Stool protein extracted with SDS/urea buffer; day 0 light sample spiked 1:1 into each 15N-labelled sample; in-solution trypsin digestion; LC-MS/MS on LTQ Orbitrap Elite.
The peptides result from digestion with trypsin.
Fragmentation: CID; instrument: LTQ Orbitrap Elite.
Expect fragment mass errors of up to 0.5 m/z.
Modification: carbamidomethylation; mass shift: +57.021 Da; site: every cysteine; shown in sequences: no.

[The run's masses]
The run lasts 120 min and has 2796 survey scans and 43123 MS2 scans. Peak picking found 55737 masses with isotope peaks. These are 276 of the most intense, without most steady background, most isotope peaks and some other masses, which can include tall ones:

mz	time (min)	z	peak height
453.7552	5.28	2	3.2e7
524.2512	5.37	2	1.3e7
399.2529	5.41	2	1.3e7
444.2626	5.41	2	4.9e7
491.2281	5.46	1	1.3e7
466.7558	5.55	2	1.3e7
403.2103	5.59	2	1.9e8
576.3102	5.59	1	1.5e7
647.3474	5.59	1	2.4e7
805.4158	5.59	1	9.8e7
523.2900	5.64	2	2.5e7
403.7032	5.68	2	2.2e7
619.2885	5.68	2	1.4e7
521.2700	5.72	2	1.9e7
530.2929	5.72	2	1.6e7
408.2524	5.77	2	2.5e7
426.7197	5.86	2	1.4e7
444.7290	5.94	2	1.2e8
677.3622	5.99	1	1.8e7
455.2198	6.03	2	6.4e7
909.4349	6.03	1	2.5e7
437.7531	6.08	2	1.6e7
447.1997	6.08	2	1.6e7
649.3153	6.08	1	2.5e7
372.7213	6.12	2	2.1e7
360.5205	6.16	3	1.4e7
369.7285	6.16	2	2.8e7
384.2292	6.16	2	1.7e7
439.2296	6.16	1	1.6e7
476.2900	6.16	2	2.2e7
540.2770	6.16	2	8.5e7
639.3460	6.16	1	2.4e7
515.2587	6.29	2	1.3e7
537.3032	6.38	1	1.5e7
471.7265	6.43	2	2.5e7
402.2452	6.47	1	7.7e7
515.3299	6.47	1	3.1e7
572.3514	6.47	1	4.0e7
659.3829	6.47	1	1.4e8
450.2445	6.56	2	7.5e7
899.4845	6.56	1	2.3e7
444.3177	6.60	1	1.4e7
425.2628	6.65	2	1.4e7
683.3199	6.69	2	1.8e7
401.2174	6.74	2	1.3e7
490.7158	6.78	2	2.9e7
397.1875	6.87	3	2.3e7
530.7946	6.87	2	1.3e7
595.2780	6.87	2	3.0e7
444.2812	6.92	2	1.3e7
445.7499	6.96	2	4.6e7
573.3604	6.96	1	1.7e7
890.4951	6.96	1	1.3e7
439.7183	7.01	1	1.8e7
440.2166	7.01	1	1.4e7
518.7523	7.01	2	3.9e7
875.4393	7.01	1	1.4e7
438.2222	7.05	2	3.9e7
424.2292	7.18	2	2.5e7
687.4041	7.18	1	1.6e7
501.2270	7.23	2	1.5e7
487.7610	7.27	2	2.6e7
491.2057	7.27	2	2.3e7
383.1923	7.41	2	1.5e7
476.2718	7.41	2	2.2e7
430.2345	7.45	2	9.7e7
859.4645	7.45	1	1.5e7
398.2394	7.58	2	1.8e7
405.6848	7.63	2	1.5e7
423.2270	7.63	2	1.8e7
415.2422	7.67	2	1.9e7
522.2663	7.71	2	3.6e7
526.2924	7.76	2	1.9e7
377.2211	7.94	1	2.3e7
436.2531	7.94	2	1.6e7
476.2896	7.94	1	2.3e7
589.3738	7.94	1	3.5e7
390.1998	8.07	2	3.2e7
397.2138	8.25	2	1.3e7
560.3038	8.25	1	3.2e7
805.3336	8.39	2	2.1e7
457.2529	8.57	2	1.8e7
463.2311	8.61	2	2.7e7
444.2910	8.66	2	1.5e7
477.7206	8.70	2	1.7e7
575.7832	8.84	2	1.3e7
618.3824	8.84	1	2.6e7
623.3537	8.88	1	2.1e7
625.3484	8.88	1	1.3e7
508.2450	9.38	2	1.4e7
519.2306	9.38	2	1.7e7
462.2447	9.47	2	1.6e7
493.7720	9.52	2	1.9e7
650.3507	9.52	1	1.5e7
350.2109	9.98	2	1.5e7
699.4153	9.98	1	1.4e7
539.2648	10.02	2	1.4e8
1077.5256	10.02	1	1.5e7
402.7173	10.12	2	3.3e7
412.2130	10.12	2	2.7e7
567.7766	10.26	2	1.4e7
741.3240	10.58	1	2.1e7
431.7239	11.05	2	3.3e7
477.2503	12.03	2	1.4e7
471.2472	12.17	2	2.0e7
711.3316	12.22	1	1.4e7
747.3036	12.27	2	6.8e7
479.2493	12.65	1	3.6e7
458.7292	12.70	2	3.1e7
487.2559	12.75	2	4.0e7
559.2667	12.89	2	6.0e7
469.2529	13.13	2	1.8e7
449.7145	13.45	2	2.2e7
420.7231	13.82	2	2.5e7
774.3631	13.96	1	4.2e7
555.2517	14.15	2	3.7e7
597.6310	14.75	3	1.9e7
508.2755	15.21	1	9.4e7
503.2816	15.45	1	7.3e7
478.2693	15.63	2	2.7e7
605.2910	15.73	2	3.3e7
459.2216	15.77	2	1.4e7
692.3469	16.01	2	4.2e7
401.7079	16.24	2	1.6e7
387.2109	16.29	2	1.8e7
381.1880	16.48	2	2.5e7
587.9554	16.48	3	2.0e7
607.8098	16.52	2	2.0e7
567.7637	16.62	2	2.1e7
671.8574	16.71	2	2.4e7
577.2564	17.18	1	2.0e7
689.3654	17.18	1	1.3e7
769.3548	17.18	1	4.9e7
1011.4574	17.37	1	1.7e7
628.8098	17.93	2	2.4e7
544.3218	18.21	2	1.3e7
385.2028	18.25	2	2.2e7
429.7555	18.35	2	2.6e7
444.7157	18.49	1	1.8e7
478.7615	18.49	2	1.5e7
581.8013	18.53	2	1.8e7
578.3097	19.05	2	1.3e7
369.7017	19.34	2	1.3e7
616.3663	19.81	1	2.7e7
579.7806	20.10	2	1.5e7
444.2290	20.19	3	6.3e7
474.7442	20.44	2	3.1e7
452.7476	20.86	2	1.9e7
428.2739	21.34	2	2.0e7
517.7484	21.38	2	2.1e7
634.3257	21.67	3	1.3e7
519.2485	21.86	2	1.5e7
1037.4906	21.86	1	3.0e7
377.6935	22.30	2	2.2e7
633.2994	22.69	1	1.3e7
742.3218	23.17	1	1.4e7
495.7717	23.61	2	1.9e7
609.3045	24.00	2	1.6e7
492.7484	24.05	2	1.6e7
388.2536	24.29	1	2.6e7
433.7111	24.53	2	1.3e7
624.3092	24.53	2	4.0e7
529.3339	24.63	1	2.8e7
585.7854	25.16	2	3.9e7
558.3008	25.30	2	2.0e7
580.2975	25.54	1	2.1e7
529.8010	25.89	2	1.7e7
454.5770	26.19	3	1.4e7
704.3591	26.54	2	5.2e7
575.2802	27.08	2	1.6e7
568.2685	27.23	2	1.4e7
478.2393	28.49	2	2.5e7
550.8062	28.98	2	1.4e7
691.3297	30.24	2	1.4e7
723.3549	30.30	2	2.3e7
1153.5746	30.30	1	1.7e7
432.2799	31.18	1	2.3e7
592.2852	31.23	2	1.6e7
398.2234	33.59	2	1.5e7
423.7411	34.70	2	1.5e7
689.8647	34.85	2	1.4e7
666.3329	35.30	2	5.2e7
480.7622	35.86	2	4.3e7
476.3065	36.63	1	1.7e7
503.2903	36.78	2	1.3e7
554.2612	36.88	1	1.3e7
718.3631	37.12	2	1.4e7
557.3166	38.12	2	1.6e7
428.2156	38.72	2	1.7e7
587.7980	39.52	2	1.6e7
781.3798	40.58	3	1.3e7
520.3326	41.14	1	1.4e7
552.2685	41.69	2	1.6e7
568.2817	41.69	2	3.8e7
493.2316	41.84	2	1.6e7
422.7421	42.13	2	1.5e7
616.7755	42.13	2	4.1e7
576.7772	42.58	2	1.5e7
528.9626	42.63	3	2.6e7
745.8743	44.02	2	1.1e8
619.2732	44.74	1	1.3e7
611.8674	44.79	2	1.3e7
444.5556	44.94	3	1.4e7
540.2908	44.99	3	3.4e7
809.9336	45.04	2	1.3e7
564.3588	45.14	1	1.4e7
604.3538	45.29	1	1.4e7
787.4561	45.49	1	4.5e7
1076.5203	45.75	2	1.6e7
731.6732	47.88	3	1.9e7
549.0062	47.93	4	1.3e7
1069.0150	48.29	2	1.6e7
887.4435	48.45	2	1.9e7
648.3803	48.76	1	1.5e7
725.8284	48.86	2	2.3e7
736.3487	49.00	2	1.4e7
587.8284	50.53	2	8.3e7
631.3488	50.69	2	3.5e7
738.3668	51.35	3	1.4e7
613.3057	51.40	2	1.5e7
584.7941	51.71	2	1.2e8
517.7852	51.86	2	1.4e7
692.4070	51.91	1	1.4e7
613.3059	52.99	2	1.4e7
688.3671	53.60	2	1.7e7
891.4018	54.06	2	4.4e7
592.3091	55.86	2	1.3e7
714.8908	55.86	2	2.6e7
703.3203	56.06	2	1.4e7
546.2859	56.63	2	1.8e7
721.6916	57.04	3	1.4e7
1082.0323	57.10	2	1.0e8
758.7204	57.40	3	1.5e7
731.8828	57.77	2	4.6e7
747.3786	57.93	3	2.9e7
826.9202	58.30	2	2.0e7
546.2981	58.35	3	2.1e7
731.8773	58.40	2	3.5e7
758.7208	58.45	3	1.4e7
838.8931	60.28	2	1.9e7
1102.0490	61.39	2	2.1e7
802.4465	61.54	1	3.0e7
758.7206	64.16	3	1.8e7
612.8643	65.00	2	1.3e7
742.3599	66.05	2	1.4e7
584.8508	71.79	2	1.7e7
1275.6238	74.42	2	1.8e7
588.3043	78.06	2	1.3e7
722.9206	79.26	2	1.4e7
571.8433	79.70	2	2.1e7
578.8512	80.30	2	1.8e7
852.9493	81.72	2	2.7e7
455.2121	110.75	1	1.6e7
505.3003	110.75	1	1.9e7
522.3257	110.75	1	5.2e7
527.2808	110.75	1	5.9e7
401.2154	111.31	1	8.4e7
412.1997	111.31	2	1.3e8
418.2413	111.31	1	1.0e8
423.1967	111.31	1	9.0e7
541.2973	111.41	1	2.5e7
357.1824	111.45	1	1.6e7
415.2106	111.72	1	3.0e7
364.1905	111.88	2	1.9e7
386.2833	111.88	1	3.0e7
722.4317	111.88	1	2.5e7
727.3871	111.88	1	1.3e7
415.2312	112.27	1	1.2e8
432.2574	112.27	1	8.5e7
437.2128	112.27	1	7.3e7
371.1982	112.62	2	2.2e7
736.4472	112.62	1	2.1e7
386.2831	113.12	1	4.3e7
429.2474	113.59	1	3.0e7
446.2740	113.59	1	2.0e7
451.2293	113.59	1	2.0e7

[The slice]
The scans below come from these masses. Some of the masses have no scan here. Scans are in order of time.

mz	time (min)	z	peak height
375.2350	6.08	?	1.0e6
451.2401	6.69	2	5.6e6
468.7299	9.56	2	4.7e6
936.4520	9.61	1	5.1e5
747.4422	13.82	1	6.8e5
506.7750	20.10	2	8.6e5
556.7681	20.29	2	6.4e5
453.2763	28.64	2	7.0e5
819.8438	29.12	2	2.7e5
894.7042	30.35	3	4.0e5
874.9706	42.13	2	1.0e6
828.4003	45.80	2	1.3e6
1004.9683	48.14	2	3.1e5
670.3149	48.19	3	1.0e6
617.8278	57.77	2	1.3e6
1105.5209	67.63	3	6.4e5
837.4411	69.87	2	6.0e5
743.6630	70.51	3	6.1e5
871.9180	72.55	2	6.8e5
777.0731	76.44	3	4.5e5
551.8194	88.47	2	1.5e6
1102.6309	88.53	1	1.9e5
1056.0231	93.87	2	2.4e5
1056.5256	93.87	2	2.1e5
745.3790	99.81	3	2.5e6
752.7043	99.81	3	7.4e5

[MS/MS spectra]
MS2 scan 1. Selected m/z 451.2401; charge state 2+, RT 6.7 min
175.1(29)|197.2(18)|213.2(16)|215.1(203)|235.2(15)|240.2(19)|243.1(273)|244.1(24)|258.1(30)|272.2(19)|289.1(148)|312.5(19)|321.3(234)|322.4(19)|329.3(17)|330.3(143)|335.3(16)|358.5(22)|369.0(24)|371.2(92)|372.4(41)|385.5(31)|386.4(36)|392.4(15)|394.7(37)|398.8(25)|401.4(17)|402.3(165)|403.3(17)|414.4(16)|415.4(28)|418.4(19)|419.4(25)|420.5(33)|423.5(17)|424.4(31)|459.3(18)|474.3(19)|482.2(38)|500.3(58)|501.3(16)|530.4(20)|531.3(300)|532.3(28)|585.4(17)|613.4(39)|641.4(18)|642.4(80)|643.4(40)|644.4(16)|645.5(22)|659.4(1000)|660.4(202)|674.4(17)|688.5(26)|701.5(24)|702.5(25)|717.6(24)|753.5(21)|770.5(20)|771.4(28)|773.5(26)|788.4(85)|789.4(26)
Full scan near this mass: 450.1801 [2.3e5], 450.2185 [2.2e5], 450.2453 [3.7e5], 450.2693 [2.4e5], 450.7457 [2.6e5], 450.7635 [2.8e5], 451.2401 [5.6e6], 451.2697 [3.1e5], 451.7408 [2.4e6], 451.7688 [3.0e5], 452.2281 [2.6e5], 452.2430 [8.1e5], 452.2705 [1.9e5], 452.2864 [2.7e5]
Peptide matches:
1. ELQEINR, probability 50%
2. LEQIENR, probability 25%
3. LEQENLR, probability 15%
4. LEQEINR, probability 5%
Matched peaks, assuming the first: 175.1 (y1), 215.1 (a2), 243.1 (b2), 289.1 (y2), 321.3 (y5-H2O++), 330.3 (y5++), 371.2 (b3), 402.3 (y3), 403.3 (y3 M+1), 482.2 (b4-H2O), 500.3 (b4), 501.3 (b4 M+1), 531.3 (y4), 532.3 (y4 M+1), 613.4 (b5), 642.4 (y5-NH3), 643.4 (y5-NH3 M+1), 659.4 (y5), 660.4 (y5 M+1)

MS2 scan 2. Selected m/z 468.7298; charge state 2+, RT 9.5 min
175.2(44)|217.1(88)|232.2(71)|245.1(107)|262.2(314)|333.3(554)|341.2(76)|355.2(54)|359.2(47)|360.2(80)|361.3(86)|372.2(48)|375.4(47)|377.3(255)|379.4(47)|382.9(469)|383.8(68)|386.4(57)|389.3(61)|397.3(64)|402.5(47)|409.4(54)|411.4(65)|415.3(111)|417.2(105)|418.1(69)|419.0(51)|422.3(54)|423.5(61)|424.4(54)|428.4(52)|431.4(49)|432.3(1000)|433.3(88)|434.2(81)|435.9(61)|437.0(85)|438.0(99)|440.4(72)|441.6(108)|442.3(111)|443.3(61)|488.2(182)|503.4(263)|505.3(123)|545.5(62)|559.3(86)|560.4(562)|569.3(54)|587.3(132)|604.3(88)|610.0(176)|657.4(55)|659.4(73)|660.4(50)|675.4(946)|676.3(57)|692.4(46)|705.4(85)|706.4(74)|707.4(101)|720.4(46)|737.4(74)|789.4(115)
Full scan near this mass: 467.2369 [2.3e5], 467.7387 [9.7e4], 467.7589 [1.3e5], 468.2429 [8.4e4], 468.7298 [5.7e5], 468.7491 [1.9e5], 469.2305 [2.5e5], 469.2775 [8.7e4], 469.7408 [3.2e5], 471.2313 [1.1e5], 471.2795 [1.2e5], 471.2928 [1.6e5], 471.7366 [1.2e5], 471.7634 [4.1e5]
Peptide matches:
1. FNDGAVTGR, probability 99%
Matched peaks: 175.2 (y1), 232.2 (y2), 245.1 (b2-NH3), 262.2 (b2), 333.3 (y3), 359.2 (b3-H2O), 360.2 (b3-NH3), 377.3 (b3), 417.2 (b4-NH3), 432.3 (y4), 433.3 (y4 M+1), 434.2 (b4), 488.2 (b5-NH3), 503.4 (y5), 505.3 (b5), 560.4 (y6), 587.3 (b6-NH3), 604.3 (b6), 657.4 (y7-H2O), 675.4 (y7), 676.3 (y7 M+1), 705.4 (b7), 789.4 (y8)

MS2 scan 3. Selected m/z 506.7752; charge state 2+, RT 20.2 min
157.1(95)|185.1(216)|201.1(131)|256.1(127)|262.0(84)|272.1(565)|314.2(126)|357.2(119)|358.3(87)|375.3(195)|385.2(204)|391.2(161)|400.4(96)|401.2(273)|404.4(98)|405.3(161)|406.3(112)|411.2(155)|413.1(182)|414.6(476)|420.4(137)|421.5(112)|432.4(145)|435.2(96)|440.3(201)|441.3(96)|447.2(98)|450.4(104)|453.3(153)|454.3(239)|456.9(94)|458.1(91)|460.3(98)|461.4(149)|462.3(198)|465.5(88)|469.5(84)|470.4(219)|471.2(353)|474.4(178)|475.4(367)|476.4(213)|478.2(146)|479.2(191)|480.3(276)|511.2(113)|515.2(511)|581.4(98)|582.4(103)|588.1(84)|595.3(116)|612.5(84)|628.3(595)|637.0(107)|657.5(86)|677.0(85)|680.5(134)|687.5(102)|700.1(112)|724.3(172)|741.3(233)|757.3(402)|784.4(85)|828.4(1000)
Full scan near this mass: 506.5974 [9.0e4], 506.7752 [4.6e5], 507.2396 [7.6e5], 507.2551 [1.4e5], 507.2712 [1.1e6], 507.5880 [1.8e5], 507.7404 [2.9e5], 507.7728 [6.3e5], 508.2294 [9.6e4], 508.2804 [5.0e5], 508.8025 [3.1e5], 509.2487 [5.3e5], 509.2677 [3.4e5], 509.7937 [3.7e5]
Peptide matches:
1. ALAELNEPR, probability 99%
Matched peaks: 157.1 (a2), 185.1 (b2), 256.1 (b3), 272.1 (y2), 385.2 (b4), 401.2 (y3), 414.6 (y7++), 471.2 (y8++), 480.3 (b5-H2O), 515.2 (y4), 595.3 (b6-NH3), 628.3 (y5), 724.3 (b7-NH3), 741.3 (b7), 757.3 (y6), 828.4 (y7)

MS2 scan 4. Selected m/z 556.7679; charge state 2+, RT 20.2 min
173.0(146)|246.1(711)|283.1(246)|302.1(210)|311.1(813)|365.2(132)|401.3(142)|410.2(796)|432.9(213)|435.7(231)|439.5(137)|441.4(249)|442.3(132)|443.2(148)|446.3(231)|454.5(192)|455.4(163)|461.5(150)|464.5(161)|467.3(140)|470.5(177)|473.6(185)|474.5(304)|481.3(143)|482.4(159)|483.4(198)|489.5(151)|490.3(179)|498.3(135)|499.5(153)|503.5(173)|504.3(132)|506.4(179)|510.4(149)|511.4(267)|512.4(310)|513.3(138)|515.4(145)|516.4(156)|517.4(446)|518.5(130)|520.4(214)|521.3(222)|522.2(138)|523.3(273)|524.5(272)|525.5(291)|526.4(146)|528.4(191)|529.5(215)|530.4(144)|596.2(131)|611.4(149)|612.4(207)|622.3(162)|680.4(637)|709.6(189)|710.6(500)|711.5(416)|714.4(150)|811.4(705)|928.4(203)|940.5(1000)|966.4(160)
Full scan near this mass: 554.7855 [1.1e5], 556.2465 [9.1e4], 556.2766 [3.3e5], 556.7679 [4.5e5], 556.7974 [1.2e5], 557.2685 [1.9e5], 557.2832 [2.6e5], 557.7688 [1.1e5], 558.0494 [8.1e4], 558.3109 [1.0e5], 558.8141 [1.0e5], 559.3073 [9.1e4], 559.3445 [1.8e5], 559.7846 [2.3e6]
Peptide matches:
1. TAEMYAEAVK, probability 99%
Matched peaks: 173.0 (b2), 246.1 (y2), 302.1 (b3), 446.3 (y4), 506.4 (y9++), 517.4 (y5), 518.5 (y5 M+1), 596.2 (b5), 680.4 (y6), 811.4 (y7), 940.5 (y8), 966.4 (b9)

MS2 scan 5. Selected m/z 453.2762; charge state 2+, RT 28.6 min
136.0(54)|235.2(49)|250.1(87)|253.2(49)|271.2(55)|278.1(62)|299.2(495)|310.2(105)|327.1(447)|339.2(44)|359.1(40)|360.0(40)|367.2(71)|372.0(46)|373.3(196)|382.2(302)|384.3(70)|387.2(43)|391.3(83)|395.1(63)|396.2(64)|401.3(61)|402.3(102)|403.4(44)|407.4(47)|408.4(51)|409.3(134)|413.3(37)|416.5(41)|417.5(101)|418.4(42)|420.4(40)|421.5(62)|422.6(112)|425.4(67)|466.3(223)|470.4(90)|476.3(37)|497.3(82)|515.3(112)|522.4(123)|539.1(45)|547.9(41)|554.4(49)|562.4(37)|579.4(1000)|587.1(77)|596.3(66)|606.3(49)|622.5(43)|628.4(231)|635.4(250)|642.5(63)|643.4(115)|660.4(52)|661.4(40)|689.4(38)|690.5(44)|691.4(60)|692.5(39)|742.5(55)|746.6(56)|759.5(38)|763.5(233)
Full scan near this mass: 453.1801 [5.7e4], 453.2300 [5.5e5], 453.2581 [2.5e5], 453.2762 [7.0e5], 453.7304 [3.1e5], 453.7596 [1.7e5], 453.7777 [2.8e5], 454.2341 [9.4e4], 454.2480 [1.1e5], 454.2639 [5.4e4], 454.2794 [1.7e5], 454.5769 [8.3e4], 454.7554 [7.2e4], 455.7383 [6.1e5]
Peptide matches:
1. AAQLLVYK, probability 99%
Matched peaks: 136.0 (imm(Y)), 253.2 (b3-H2O), 271.2 (b3), 310.2 (y2), 367.2 (b4-NH3), 382.2 (y6++), 384.3 (b4), 391.3 (y3-H2O), 409.3 (y3), 497.3 (b5), 522.4 (y4), 579.4 (b6-NH3), 635.4 (y5), 742.5 (b7-NH3), 746.6 (y6-NH3), 759.5 (b7), 763.5 (y6)

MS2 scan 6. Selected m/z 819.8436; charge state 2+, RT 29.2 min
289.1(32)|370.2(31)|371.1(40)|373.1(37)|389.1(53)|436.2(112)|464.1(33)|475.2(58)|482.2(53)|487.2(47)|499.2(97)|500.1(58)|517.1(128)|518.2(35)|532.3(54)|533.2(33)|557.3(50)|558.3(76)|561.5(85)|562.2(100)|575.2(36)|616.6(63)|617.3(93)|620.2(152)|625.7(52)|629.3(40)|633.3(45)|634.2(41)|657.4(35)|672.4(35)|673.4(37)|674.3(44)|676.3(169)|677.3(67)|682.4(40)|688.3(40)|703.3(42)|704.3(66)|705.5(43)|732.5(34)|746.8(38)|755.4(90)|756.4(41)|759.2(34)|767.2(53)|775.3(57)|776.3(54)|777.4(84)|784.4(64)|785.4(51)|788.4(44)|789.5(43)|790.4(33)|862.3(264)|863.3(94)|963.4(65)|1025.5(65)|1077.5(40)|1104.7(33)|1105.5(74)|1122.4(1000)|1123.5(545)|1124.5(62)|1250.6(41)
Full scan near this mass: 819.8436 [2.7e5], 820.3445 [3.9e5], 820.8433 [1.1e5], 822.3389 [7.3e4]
Peptide matches:
1. GSDEQPYGENSWNR, probability 99%
Matched peaks: 289.1 (y2), 371.1 (b4-H2O), 389.1 (b4), 475.2 (y3), 499.2 (b5-H2O), 517.1 (b5), 518.2 (b5 M+1), 561.5 (y9++), 562.2 (y4), 617.3 (y10-H2O++ or y10-NH3++), 625.7 (y10++), 676.3 (y5), 677.3 (y5 M+1), 759.2 (b7-H2O), 777.4 (b7), 788.4 (y6-NH3), 862.3 (y7), 863.3 (y7 M+1), 963.4 (b9), 1025.5 (y8), 1077.5 (b10), 1105.5 (y9-NH3), 1122.4 (y9), 1123.5 (y9 M+1), 1250.6 (y10)

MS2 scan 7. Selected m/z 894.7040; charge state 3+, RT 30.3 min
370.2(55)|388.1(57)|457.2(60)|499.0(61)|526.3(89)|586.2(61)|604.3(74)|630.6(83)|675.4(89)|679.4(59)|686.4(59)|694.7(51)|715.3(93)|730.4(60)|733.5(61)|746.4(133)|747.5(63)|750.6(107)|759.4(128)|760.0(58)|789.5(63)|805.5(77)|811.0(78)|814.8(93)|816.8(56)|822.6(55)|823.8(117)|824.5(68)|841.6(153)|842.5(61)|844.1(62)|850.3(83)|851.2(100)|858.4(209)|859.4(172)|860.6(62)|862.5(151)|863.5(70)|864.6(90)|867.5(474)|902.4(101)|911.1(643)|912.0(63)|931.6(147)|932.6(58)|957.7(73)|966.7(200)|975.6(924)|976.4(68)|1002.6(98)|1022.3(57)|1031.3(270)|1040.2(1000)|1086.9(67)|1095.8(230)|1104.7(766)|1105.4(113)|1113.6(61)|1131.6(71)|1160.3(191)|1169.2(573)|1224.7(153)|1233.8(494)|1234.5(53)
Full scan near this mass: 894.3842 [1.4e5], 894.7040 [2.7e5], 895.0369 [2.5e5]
Peptide matches:
1. SEEEEEESSEEQEEAGQGYHTIR, probability 99%
Matched peaks: 526.3 (y4), 604.3 (b5), 715.3 (b6-H2O), 733.5 (b6), 746.4 (y6), 747.5 (y6 M+1), 750.6 (y13-H2O++), 759.4 (y13++), 823.8 (y14++), 862.5 (b7), 863.5 (b7 M+1), 867.5 (y15++), 911.1 (y16++), 931.6 (y8), 932.6 (y8 M+1), 966.7 (y17-H2O++), 975.6 (y17++), 1002.6 (y9), 1031.3 (y18-H2O++), 1040.2 (y18++), 1095.8 (y19-H2O++), 1104.7 (y19++), 1113.6 (y10-H2O), 1131.6 (y10), 1160.3 (y20-H2O++), 1169.2 (y20++), 1224.7 (y21-H2O++), 1233.8 (y21++)

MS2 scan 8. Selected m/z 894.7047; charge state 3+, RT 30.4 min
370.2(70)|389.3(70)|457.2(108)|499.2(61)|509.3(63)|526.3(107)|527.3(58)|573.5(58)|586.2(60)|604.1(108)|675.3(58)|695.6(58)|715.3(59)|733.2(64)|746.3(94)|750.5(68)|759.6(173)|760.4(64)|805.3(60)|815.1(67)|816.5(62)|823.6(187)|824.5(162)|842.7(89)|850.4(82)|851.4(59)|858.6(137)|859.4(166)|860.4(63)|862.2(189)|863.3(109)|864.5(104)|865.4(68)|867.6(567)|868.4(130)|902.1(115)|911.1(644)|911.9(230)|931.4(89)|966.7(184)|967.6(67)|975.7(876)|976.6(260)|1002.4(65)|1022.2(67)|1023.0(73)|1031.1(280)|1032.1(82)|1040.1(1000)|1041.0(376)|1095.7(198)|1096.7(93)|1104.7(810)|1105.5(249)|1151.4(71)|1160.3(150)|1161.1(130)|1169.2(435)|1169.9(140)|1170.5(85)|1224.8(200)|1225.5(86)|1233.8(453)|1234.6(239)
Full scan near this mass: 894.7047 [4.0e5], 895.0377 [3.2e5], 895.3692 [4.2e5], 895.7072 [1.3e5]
Same precursor as scan 7 and at about the same time. The peaks in common include that scan's y13++, y15++, y16++, y17++, y18++, y19++, y20++ and y21++.
Peptide matches:
1. SEEEEEESSEEQEEAGQGYHTIR, probability 99%
Matched peaks: 389.3 (y3), 457.2 (b4-H2O), 509.3 (y4-NH3), 526.3 (y4), 586.2 (b5-H2O), 604.1 (b5), 715.3 (b6-H2O), 733.2 (b6), 746.3 (y6), 750.5 (y13-H2O++), 759.6 (y13++), 815.1 (y14-H2O++), 858.6 (y15-H2O++), 862.2 (b7), 863.3 (b7 M+1), 867.6 (y15++), 902.1 (y16-H2O++), 911.1 (y16++), 931.4 (y8), 975.7 (y17++), 1002.4 (y9), 1031.1 (y18-H2O++), 1040.1 (y18++), 1095.7 (y19-H2O++), 1104.7 (y19++), 1169.2 (y20++), 1233.8 (y21++)

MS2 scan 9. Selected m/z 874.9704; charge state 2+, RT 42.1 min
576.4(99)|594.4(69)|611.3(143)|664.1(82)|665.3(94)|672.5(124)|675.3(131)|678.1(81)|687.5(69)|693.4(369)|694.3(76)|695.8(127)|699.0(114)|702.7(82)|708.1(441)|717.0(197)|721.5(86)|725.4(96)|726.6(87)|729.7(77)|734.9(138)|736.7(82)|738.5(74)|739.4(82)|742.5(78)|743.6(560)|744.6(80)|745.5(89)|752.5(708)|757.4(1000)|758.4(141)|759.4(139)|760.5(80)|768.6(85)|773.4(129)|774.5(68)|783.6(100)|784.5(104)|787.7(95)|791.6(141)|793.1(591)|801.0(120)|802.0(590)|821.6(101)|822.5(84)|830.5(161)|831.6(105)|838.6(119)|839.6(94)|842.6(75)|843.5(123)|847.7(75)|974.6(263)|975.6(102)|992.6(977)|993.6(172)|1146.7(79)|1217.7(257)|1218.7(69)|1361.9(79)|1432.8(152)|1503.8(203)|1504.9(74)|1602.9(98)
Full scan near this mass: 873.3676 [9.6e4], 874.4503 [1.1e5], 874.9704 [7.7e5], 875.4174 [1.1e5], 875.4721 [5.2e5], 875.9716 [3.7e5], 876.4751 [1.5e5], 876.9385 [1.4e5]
Peptide matches:
1. VLLGAHSLSNPGAGSAAVQ, probability 99%
Matched peaks: 708.1 (b16-H2O++), 717.0 (b16++), 739.4 (y9-H2O), 752.5 (b17++), 757.4 (y9), 758.4 (y9 M+1), 773.4 (b8-H2O), 791.6 (b8), 802.0 (b18++), 974.6 (b10-H2O), 992.6 (b10), 993.6 (b10 M+1), 1146.7 (b12), 1217.7 (b13), 1218.7 (b13 M+1), 1361.9 (b15), 1432.8 (b16), 1503.8 (b17), 1504.9 (b17 M+1), 1602.9 (b18)

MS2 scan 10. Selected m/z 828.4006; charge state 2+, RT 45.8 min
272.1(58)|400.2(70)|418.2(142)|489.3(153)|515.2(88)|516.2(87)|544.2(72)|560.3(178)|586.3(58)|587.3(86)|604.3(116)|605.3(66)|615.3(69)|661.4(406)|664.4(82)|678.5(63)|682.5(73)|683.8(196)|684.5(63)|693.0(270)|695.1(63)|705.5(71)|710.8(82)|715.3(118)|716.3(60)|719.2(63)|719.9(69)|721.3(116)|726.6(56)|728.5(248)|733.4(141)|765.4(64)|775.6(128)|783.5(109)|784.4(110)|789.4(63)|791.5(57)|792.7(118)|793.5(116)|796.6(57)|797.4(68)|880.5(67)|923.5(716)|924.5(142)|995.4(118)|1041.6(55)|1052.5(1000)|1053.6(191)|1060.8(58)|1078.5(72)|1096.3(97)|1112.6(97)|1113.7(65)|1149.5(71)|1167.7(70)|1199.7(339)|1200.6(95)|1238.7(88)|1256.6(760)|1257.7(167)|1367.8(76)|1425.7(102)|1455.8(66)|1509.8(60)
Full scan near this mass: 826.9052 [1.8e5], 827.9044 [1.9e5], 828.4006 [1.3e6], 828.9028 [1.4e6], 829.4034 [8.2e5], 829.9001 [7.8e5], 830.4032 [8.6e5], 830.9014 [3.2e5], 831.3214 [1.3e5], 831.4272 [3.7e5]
Peptide matches:
1. AEAQGFEVYTAAEAAK, probability 99%
Matched peaks: 272.1 (b3), 418.2 (y4), 489.3 (y5), 560.3 (y6), 586.3 (b6-H2O), 587.3 (b6-NH3), 604.3 (b6), 661.4 (y7), 683.8 (y13-H2O++), 693.0 (y13++), 705.5 (a7), 715.3 (b7-H2O), 728.5 (y14++), 733.4 (b7), 792.7 (y15++), 923.5 (y9), 924.5 (y9 M+1), 995.4 (b9), 1052.5 (y10), 1053.6 (y10 M+1), 1078.5 (b10-H2O), 1149.5 (b11-H2O), 1167.7 (b11), 1199.7 (y11), 1200.6 (y11 M+1), 1238.7 (b12 or y12-H2O), 1256.6 (y12), 1257.7 (y12 M+1), 1455.8 (y14), 1509.8 (b15)

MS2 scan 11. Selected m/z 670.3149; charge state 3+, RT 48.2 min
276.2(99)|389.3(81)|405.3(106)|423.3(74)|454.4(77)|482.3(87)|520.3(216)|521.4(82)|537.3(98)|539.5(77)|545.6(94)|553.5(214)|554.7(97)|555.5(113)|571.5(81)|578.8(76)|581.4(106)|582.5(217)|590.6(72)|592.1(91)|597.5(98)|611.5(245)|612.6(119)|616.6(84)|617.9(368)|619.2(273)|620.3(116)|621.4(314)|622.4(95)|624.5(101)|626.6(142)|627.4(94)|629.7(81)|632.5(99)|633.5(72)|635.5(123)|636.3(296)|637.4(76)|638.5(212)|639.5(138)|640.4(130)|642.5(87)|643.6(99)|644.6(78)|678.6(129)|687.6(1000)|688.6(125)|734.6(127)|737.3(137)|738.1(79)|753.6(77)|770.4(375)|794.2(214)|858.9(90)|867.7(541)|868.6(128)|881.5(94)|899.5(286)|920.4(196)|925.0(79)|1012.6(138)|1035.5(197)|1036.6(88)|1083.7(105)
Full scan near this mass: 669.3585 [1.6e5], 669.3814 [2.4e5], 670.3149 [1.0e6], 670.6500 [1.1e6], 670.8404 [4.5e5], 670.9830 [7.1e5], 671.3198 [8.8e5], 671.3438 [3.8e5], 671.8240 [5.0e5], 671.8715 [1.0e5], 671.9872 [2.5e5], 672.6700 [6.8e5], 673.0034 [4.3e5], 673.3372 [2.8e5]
Peptide matches:
1. CDFNVPLKN[Deamidated]GEITDETR, probability 98%
Matched peaks: 276.2 (y2), 405.3 (y3), 423.3 (b3), 520.3 (y4), 521.4 (y4 M+1), 537.3 (b4), 545.6 (b9++), 578.8 (y15+++), 582.5 (y10++), 621.4 (y5), 622.4 (y5 M+1), 636.3 (b5), 637.4 (b5 M+1), 638.5 (b11++), 687.6 (y12++), 734.6 (y6), 794.2 (y14++ or b14-H2O++), 867.7 (y15++ or b15++), 920.4 (y8), 925.0 (y16++), 1035.5 (y9), 1036.6 (y9 M+1)

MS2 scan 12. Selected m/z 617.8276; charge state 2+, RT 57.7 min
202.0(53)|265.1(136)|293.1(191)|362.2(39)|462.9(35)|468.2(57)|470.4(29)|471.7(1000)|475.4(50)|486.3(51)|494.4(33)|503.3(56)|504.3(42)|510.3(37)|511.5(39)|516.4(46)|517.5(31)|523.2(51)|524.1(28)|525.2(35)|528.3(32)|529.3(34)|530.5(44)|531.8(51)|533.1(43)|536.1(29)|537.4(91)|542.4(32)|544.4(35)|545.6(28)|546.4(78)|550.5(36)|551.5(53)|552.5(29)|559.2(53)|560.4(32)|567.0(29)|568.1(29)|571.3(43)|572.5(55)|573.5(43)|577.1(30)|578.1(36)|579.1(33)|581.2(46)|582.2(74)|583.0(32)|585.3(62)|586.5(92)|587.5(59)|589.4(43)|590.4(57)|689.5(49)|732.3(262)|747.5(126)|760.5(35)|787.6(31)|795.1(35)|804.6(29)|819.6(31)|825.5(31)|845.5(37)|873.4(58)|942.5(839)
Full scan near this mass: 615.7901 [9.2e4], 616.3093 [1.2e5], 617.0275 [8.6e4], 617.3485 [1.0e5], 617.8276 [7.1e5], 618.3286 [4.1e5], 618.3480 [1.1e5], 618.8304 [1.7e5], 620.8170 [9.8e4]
Peptide matches:
1. YEPLWAIGTGK, probability 50%
2. YEPIWAIGTGK, probability 50%
Leucine and isoleucine cannot be told apart here.
Matched peaks, assuming the first: 265.1 (a2), 293.1 (b2), 471.7 (y9++), 503.3 (b4), 528.3 (y6-H2O), 546.4 (y6), 732.3 (y7), 760.5 (b6), 873.4 (b7), 942.5 (y9)

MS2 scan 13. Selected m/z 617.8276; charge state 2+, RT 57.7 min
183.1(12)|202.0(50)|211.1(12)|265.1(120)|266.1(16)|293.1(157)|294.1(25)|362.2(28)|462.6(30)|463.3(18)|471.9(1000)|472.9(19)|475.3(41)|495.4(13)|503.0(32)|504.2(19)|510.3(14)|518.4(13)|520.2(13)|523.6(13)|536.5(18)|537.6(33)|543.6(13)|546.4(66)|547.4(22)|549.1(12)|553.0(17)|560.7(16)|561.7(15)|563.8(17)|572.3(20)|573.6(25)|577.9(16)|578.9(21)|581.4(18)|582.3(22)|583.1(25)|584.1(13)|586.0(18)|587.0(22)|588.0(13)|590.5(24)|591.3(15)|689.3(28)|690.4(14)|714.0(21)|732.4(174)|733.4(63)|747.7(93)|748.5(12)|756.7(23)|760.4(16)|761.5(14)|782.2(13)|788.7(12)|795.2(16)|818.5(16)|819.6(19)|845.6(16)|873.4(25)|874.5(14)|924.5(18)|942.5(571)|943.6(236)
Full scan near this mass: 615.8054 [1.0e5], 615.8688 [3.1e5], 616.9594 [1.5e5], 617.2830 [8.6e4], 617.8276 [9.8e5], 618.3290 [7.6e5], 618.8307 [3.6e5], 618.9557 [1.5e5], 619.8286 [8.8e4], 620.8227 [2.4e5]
Peptide matches:
1. YEPLWAIGTGK, probability 50%
2. YEPIWAIGTGK, probability 50%
Leucine and isoleucine cannot be told apart here.
Matched peaks, assuming the first: 265.1 (a2), 293.1 (b2), 471.9 (y9++), 546.4 (y6), 547.4 (y6 M+1), 689.3 (b5), 690.4 (b5 M+1), 732.4 (y7), 733.4 (y7 M+1), 873.4 (b7), 874.5 (b7 M+1), 942.5 (y9), 943.6 (y9 M+1)

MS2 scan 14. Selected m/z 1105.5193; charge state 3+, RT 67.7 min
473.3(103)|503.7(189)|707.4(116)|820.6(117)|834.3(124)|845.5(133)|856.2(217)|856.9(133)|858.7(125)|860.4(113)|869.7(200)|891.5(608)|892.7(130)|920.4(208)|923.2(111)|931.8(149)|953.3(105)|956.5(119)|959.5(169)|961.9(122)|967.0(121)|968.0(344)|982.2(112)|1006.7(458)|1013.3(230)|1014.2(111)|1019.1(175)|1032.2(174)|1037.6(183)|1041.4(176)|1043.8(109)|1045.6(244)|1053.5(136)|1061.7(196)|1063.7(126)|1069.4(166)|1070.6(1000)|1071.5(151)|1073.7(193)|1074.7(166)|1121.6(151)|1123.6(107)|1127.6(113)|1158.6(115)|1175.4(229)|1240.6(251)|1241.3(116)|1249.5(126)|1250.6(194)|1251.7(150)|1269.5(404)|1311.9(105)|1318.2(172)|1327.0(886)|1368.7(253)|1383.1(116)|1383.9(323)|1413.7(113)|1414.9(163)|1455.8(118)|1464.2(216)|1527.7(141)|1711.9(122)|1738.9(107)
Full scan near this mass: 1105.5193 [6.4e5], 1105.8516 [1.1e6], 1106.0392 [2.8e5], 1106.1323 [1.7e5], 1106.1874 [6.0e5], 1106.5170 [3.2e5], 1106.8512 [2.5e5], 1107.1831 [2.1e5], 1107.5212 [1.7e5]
Peptide matches:
1. VSDSCNN[Deamidated]GNLINWQALNYEDN[Deamidated]GYVVTKPK, probability 60%
2. VSDSCNNGNLINWQALNYEDN[Deamidated]GYVVTKPK isolated at M+1, probability 15%
3. VSDSCNNGNLIN[Deamidated]WQALNYEDN[Deamidated]GYVVTKPK, probability 10%
4. VSDSCNNGN[Deamidated]LINWQALNYEDN[Deamidated]GYVVTKPK, probability 5%
Matched peaks, assuming the first: 473.3 (y4), 503.7 (y9++), 707.4 (y12++), 834.3 (y7), 856.9 (y15++), 891.5 (y8), 892.7 (y8 M+1), 920.4 (y16++), 1006.7 (y9), 1013.3 (y17++), 1043.8 (y27+++), 1061.7 (y18-H2O++), 1070.6 (y18++), 1121.6 (y10), 1175.4 (b11), 1240.6 (y21++), 1250.6 (y11), 1251.7 (y11 M+1), 1269.5 (y22++), 1327.0 (y23++), 1383.9 (y24++), 1413.7 (y12), 1464.2 (y25++), 1527.7 (y13), 1711.9 (y15)

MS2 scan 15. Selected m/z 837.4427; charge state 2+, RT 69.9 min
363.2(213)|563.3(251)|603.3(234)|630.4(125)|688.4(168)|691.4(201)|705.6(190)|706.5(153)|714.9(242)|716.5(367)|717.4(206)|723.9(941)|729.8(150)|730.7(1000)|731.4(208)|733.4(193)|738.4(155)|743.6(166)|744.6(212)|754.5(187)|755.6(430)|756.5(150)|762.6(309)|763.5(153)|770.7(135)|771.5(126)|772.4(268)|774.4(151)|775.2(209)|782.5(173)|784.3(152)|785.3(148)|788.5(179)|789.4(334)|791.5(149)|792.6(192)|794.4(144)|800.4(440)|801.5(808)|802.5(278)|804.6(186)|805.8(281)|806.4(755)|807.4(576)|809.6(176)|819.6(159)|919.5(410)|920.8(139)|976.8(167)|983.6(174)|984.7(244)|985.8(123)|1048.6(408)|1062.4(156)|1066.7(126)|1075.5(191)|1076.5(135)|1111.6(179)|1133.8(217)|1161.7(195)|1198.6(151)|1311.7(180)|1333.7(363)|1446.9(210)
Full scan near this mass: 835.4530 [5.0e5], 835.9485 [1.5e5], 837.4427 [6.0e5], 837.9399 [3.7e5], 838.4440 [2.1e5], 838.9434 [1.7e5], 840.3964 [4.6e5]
Peptide matches:
1. NIIGDLELDQSLTSR, probability 99%
Matched peaks: 363.2 (y3), 563.3 (y5), 691.4 (y6), 723.9 (y13++), 738.4 (b7-NH3), 755.6 (b7), 756.5 (b7 M+1), 789.4 (y7-NH3), 806.4 (y7), 919.5 (y8), 983.6 (b9), 1048.6 (y9), 1111.6 (b10), 1161.7 (y10), 1198.6 (b11), 1311.7 (b12), 1333.7 (y12), 1446.9 (y13)

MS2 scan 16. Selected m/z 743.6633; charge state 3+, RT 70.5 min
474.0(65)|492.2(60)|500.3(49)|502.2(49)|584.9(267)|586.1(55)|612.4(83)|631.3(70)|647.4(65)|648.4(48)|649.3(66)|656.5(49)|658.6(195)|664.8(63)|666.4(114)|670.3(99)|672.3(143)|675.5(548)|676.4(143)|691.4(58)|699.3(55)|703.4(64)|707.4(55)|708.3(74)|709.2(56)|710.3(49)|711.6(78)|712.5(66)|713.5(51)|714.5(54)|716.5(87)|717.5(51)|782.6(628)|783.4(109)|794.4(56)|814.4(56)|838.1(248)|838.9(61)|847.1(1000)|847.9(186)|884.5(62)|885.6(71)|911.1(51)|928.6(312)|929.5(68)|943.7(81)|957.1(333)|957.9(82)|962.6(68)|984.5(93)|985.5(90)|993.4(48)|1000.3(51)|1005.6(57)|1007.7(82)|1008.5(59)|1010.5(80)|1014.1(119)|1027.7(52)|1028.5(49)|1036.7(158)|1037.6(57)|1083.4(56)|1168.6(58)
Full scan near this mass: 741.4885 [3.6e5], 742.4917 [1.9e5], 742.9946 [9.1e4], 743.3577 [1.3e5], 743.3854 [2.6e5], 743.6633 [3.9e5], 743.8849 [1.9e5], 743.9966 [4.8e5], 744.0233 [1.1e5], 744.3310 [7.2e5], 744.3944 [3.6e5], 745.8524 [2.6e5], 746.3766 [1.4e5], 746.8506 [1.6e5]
Peptide matches:
1. SDNGYEVDPEISEFFSTHR, probability 99%
Matched peaks: 500.3 (y4), 647.4 (y5), 666.4 (b6 or y11-H2O++), 675.5 (y11++), 782.6 (y13++), 794.4 (y6), 838.1 (y14-H2O++), 847.1 (y14++), 928.6 (y15++), 957.1 (y16++), 1010.5 (y8), 1014.1 (y17++)

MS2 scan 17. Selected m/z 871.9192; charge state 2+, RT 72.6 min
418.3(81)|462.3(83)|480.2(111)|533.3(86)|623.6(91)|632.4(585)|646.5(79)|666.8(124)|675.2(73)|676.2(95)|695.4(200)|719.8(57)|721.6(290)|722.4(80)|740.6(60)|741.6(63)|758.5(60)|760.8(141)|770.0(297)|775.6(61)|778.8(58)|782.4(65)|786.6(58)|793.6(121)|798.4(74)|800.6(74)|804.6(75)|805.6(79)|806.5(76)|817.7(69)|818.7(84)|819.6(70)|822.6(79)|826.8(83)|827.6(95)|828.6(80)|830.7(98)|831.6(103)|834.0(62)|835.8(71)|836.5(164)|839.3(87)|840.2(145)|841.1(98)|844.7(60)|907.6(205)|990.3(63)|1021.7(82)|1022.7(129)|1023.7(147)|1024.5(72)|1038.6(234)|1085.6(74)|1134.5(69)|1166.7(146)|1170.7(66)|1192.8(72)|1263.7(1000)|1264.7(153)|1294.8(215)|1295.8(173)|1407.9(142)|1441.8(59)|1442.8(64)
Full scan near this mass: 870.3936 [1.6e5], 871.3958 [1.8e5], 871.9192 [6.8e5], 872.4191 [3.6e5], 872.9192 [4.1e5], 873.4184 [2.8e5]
Peptide matches:
1. GFMGSPQMNFLDATVK, probability 99%
Matched peaks: 418.3 (y4), 462.3 (b5-H2O), 480.2 (b5), 533.3 (y5), 623.6 (y11-H2O++), 632.4 (y11++), 646.5 (y6), 676.2 (y12++), 770.0 (y14++), 775.6 (y7-H2O), 793.6 (y7), 836.5 (b8), 907.6 (y8), 1021.7 (y9-NH3), 1038.6 (y9), 1166.7 (y10), 1192.8 (b11-H2O), 1263.7 (y11), 1264.7 (y11 M+1), 1407.9 (y13)

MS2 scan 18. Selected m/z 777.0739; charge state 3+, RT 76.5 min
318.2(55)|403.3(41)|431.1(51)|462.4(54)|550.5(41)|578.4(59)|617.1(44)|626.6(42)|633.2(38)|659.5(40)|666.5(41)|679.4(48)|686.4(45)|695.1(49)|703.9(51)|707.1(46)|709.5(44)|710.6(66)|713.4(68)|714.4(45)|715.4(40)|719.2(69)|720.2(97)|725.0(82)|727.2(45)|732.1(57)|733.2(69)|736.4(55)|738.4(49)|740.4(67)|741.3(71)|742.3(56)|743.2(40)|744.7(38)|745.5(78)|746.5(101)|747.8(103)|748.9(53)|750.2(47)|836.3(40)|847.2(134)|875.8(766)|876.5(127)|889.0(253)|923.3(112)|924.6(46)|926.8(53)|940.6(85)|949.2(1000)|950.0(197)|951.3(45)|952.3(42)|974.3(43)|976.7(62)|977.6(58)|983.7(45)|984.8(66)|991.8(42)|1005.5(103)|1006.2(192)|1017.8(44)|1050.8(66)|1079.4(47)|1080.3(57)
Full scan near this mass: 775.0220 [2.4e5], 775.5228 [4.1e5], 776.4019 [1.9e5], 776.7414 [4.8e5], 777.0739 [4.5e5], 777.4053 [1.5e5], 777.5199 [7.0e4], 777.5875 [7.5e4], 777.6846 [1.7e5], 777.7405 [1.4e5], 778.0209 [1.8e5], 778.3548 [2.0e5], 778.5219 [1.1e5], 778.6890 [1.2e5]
Peptide matches: not identified

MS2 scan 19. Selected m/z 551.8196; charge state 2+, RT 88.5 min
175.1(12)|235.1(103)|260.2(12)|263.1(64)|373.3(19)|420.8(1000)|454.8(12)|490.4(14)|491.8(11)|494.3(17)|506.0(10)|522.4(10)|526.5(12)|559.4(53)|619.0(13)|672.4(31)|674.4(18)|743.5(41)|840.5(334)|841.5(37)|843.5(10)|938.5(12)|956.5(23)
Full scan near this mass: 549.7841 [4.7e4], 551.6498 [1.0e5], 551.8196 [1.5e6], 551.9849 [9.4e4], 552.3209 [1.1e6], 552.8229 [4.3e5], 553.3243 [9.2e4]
Peptide matches:
1. DFPALWLLK, probability 99%
Matched peaks: 235.1 (a2), 260.2 (y2), 263.1 (b2), 373.3 (y3), 420.8 (y7++), 559.4 (y4), 672.4 (y5), 743.5 (y6), 840.5 (y7), 841.5 (y7 M+1), 938.5 (b8-H2O), 956.5 (b8)

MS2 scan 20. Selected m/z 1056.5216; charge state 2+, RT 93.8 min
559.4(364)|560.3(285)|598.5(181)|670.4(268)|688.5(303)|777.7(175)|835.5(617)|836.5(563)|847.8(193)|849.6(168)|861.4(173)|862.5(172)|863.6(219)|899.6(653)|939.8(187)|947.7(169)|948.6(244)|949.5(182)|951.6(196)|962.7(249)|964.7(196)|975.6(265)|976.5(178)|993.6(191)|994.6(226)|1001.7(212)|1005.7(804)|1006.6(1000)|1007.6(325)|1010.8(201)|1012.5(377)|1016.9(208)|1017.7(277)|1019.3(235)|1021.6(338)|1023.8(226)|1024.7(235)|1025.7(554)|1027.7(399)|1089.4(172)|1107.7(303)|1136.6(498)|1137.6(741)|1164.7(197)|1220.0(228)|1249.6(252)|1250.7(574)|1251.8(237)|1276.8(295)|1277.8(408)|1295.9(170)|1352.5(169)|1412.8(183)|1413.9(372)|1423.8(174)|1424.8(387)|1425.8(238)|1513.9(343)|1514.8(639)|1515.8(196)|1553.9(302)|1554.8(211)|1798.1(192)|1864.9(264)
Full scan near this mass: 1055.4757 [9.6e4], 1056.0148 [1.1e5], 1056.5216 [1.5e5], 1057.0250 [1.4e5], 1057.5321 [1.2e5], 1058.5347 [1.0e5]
Peptide matches: none found

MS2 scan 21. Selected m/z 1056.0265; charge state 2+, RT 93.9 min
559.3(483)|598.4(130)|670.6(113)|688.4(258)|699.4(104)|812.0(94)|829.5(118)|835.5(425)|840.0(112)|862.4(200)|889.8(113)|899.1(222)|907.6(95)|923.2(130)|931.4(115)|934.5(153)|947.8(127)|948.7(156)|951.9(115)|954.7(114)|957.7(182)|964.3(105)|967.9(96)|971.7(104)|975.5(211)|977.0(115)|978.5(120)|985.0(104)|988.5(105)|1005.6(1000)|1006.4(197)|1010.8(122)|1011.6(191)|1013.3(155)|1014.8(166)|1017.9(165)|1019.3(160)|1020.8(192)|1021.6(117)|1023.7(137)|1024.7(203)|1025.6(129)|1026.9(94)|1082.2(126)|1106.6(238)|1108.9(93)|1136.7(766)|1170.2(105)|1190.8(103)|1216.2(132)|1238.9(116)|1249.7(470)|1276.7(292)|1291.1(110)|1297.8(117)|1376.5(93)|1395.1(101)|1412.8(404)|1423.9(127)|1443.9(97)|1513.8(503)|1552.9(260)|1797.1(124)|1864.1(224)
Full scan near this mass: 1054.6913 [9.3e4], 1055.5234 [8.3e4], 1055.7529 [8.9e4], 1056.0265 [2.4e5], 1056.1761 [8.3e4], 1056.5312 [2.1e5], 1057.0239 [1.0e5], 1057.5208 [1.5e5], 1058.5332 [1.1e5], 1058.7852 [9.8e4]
Peptide matches:
1. AQDPSVTYLMGLFEPVDTK, probability 99%
Matched peaks: 559.3 (y5), 598.4 (b6), 688.4 (y6), 699.4 (b7), 835.5 (y7), 862.4 (b8), 899.1 (y16++), 948.7 (y8), 975.5 (b9), 1005.6 (y9), 1006.4 (y9 M+1), 1020.8 (y18++), 1106.6 (b10), 1136.7 (y10), 1249.7 (y11), 1276.7 (b12), 1412.8 (y12), 1423.9 (b13), 1513.8 (y13), 1552.9 (b14), 1797.1 (y16)

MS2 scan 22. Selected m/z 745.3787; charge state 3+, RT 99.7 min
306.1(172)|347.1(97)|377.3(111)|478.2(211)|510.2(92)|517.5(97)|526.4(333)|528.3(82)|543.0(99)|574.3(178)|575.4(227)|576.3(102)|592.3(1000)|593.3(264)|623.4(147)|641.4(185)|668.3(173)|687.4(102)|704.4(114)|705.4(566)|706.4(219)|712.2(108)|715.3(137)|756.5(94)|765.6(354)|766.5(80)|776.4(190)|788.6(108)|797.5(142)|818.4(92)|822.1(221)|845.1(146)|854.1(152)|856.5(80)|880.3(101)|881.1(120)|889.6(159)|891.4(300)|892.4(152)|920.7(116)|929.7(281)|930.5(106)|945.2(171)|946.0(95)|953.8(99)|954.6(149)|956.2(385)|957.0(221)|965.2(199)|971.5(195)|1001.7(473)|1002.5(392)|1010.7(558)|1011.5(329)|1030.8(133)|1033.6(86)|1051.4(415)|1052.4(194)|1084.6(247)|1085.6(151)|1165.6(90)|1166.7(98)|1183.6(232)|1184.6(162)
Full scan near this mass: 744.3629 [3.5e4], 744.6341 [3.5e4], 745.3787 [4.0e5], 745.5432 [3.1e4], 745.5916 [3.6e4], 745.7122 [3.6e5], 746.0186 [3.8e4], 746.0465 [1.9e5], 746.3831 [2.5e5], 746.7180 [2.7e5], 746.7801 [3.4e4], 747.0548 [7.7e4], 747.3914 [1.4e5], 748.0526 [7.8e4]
Peptide matches:
1. TILEALNTDLVCDAINTAMR, probability 50%
2. TLLEALNTDLVCDAINTAMR, probability 50%
Leucine and isoleucine cannot be told apart here.
Matched peaks, assuming the first: 306.1 (y2), 377.3 (y3), 478.2 (y4), 510.2 (b5-H2O), 526.4 (y9++), 528.3 (b5), 543.0 (b10++), 574.3 (y5-H2O), 592.3 (y5), 593.3 (y5 M+1), 623.4 (y11-H2O++ or b6-H2O), 641.4 (b6), 705.4 (y6), 706.4 (y6 M+1), 756.5 (b14-H2O++), 765.6 (b14++), 776.4 (y7), 797.5 (y14++), 822.1 (b15++), 854.1 (y15++), 856.5 (b8), 889.6 (y16++), 891.4 (y8), 892.4 (y8 M+1), 929.7 (b17++), 956.2 (b18-H2O++), 965.2 (b18++), 971.5 (b9), 1010.7 (y18++), 1030.8 (b19++), 1051.4 (y9), 1052.4 (y9 M+1), 1084.6 (b10), 1085.6 (b10 M+1), 1165.6 (b11-H2O), 1183.6 (b11), 1184.6 (b11 M+1)

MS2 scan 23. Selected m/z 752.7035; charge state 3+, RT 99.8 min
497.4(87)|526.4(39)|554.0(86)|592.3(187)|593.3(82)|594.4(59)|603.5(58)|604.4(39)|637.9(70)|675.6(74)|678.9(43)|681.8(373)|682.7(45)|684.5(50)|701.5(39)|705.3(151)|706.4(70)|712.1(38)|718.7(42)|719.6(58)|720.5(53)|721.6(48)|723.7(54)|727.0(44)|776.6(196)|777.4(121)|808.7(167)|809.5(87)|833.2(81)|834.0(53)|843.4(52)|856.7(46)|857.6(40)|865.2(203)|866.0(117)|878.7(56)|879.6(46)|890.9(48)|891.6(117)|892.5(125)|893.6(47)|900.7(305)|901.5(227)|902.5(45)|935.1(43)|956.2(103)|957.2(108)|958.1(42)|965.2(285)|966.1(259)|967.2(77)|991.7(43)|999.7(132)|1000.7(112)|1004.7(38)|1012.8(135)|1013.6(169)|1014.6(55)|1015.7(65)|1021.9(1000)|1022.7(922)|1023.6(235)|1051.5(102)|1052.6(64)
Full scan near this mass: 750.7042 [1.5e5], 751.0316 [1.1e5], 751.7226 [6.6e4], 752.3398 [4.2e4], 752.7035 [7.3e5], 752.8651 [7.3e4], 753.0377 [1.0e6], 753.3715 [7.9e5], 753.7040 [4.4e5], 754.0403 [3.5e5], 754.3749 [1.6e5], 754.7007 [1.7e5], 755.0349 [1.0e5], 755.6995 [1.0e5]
Peptide matches: not identified

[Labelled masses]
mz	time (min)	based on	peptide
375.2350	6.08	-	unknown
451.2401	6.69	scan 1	ELQEINR (uncertain)
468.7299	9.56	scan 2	FNDGAVTGR
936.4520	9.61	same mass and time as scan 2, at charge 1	FNDGAVTGR
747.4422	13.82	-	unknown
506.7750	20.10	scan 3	ALAELNEPR
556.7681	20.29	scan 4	TAEMYAEAVK
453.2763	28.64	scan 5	AAQLLVYK
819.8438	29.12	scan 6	GSDEQPYGENSWNR
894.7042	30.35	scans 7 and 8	SEEEEEESSEEQEEAGQGYHTIR
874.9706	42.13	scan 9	VLLGAHSLSNPGAGSAAVQ
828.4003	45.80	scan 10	AEAQGFEVYTAAEAAK
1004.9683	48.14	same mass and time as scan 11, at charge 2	CDFNVPLKN[Deamidated]GEITDETR
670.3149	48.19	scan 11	CDFNVPLKN[Deamidated]GEITDETR
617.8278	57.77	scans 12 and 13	YEPLWAIGTGK (I or L uncertain)
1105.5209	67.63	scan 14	VSDSCNN[Deamidated]GNLINWQALNYEDN[Deamidated]GYVVTKPK (modification uncertain)
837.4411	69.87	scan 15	NIIGDLELDQSLTSR
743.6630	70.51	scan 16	SDNGYEVDPEISEFFSTHR
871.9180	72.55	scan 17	GFMGSPQMNFLDATVK
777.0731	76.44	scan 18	unknown
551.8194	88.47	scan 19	DFPALWLLK
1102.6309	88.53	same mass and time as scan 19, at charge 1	DFPALWLLK
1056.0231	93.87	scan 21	AQDPSVTYLMGLFEPVDTK
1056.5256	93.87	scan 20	unknown
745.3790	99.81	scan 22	TILEALNTDLVCDAINTAMR (I or L uncertain)
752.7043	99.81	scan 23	unknown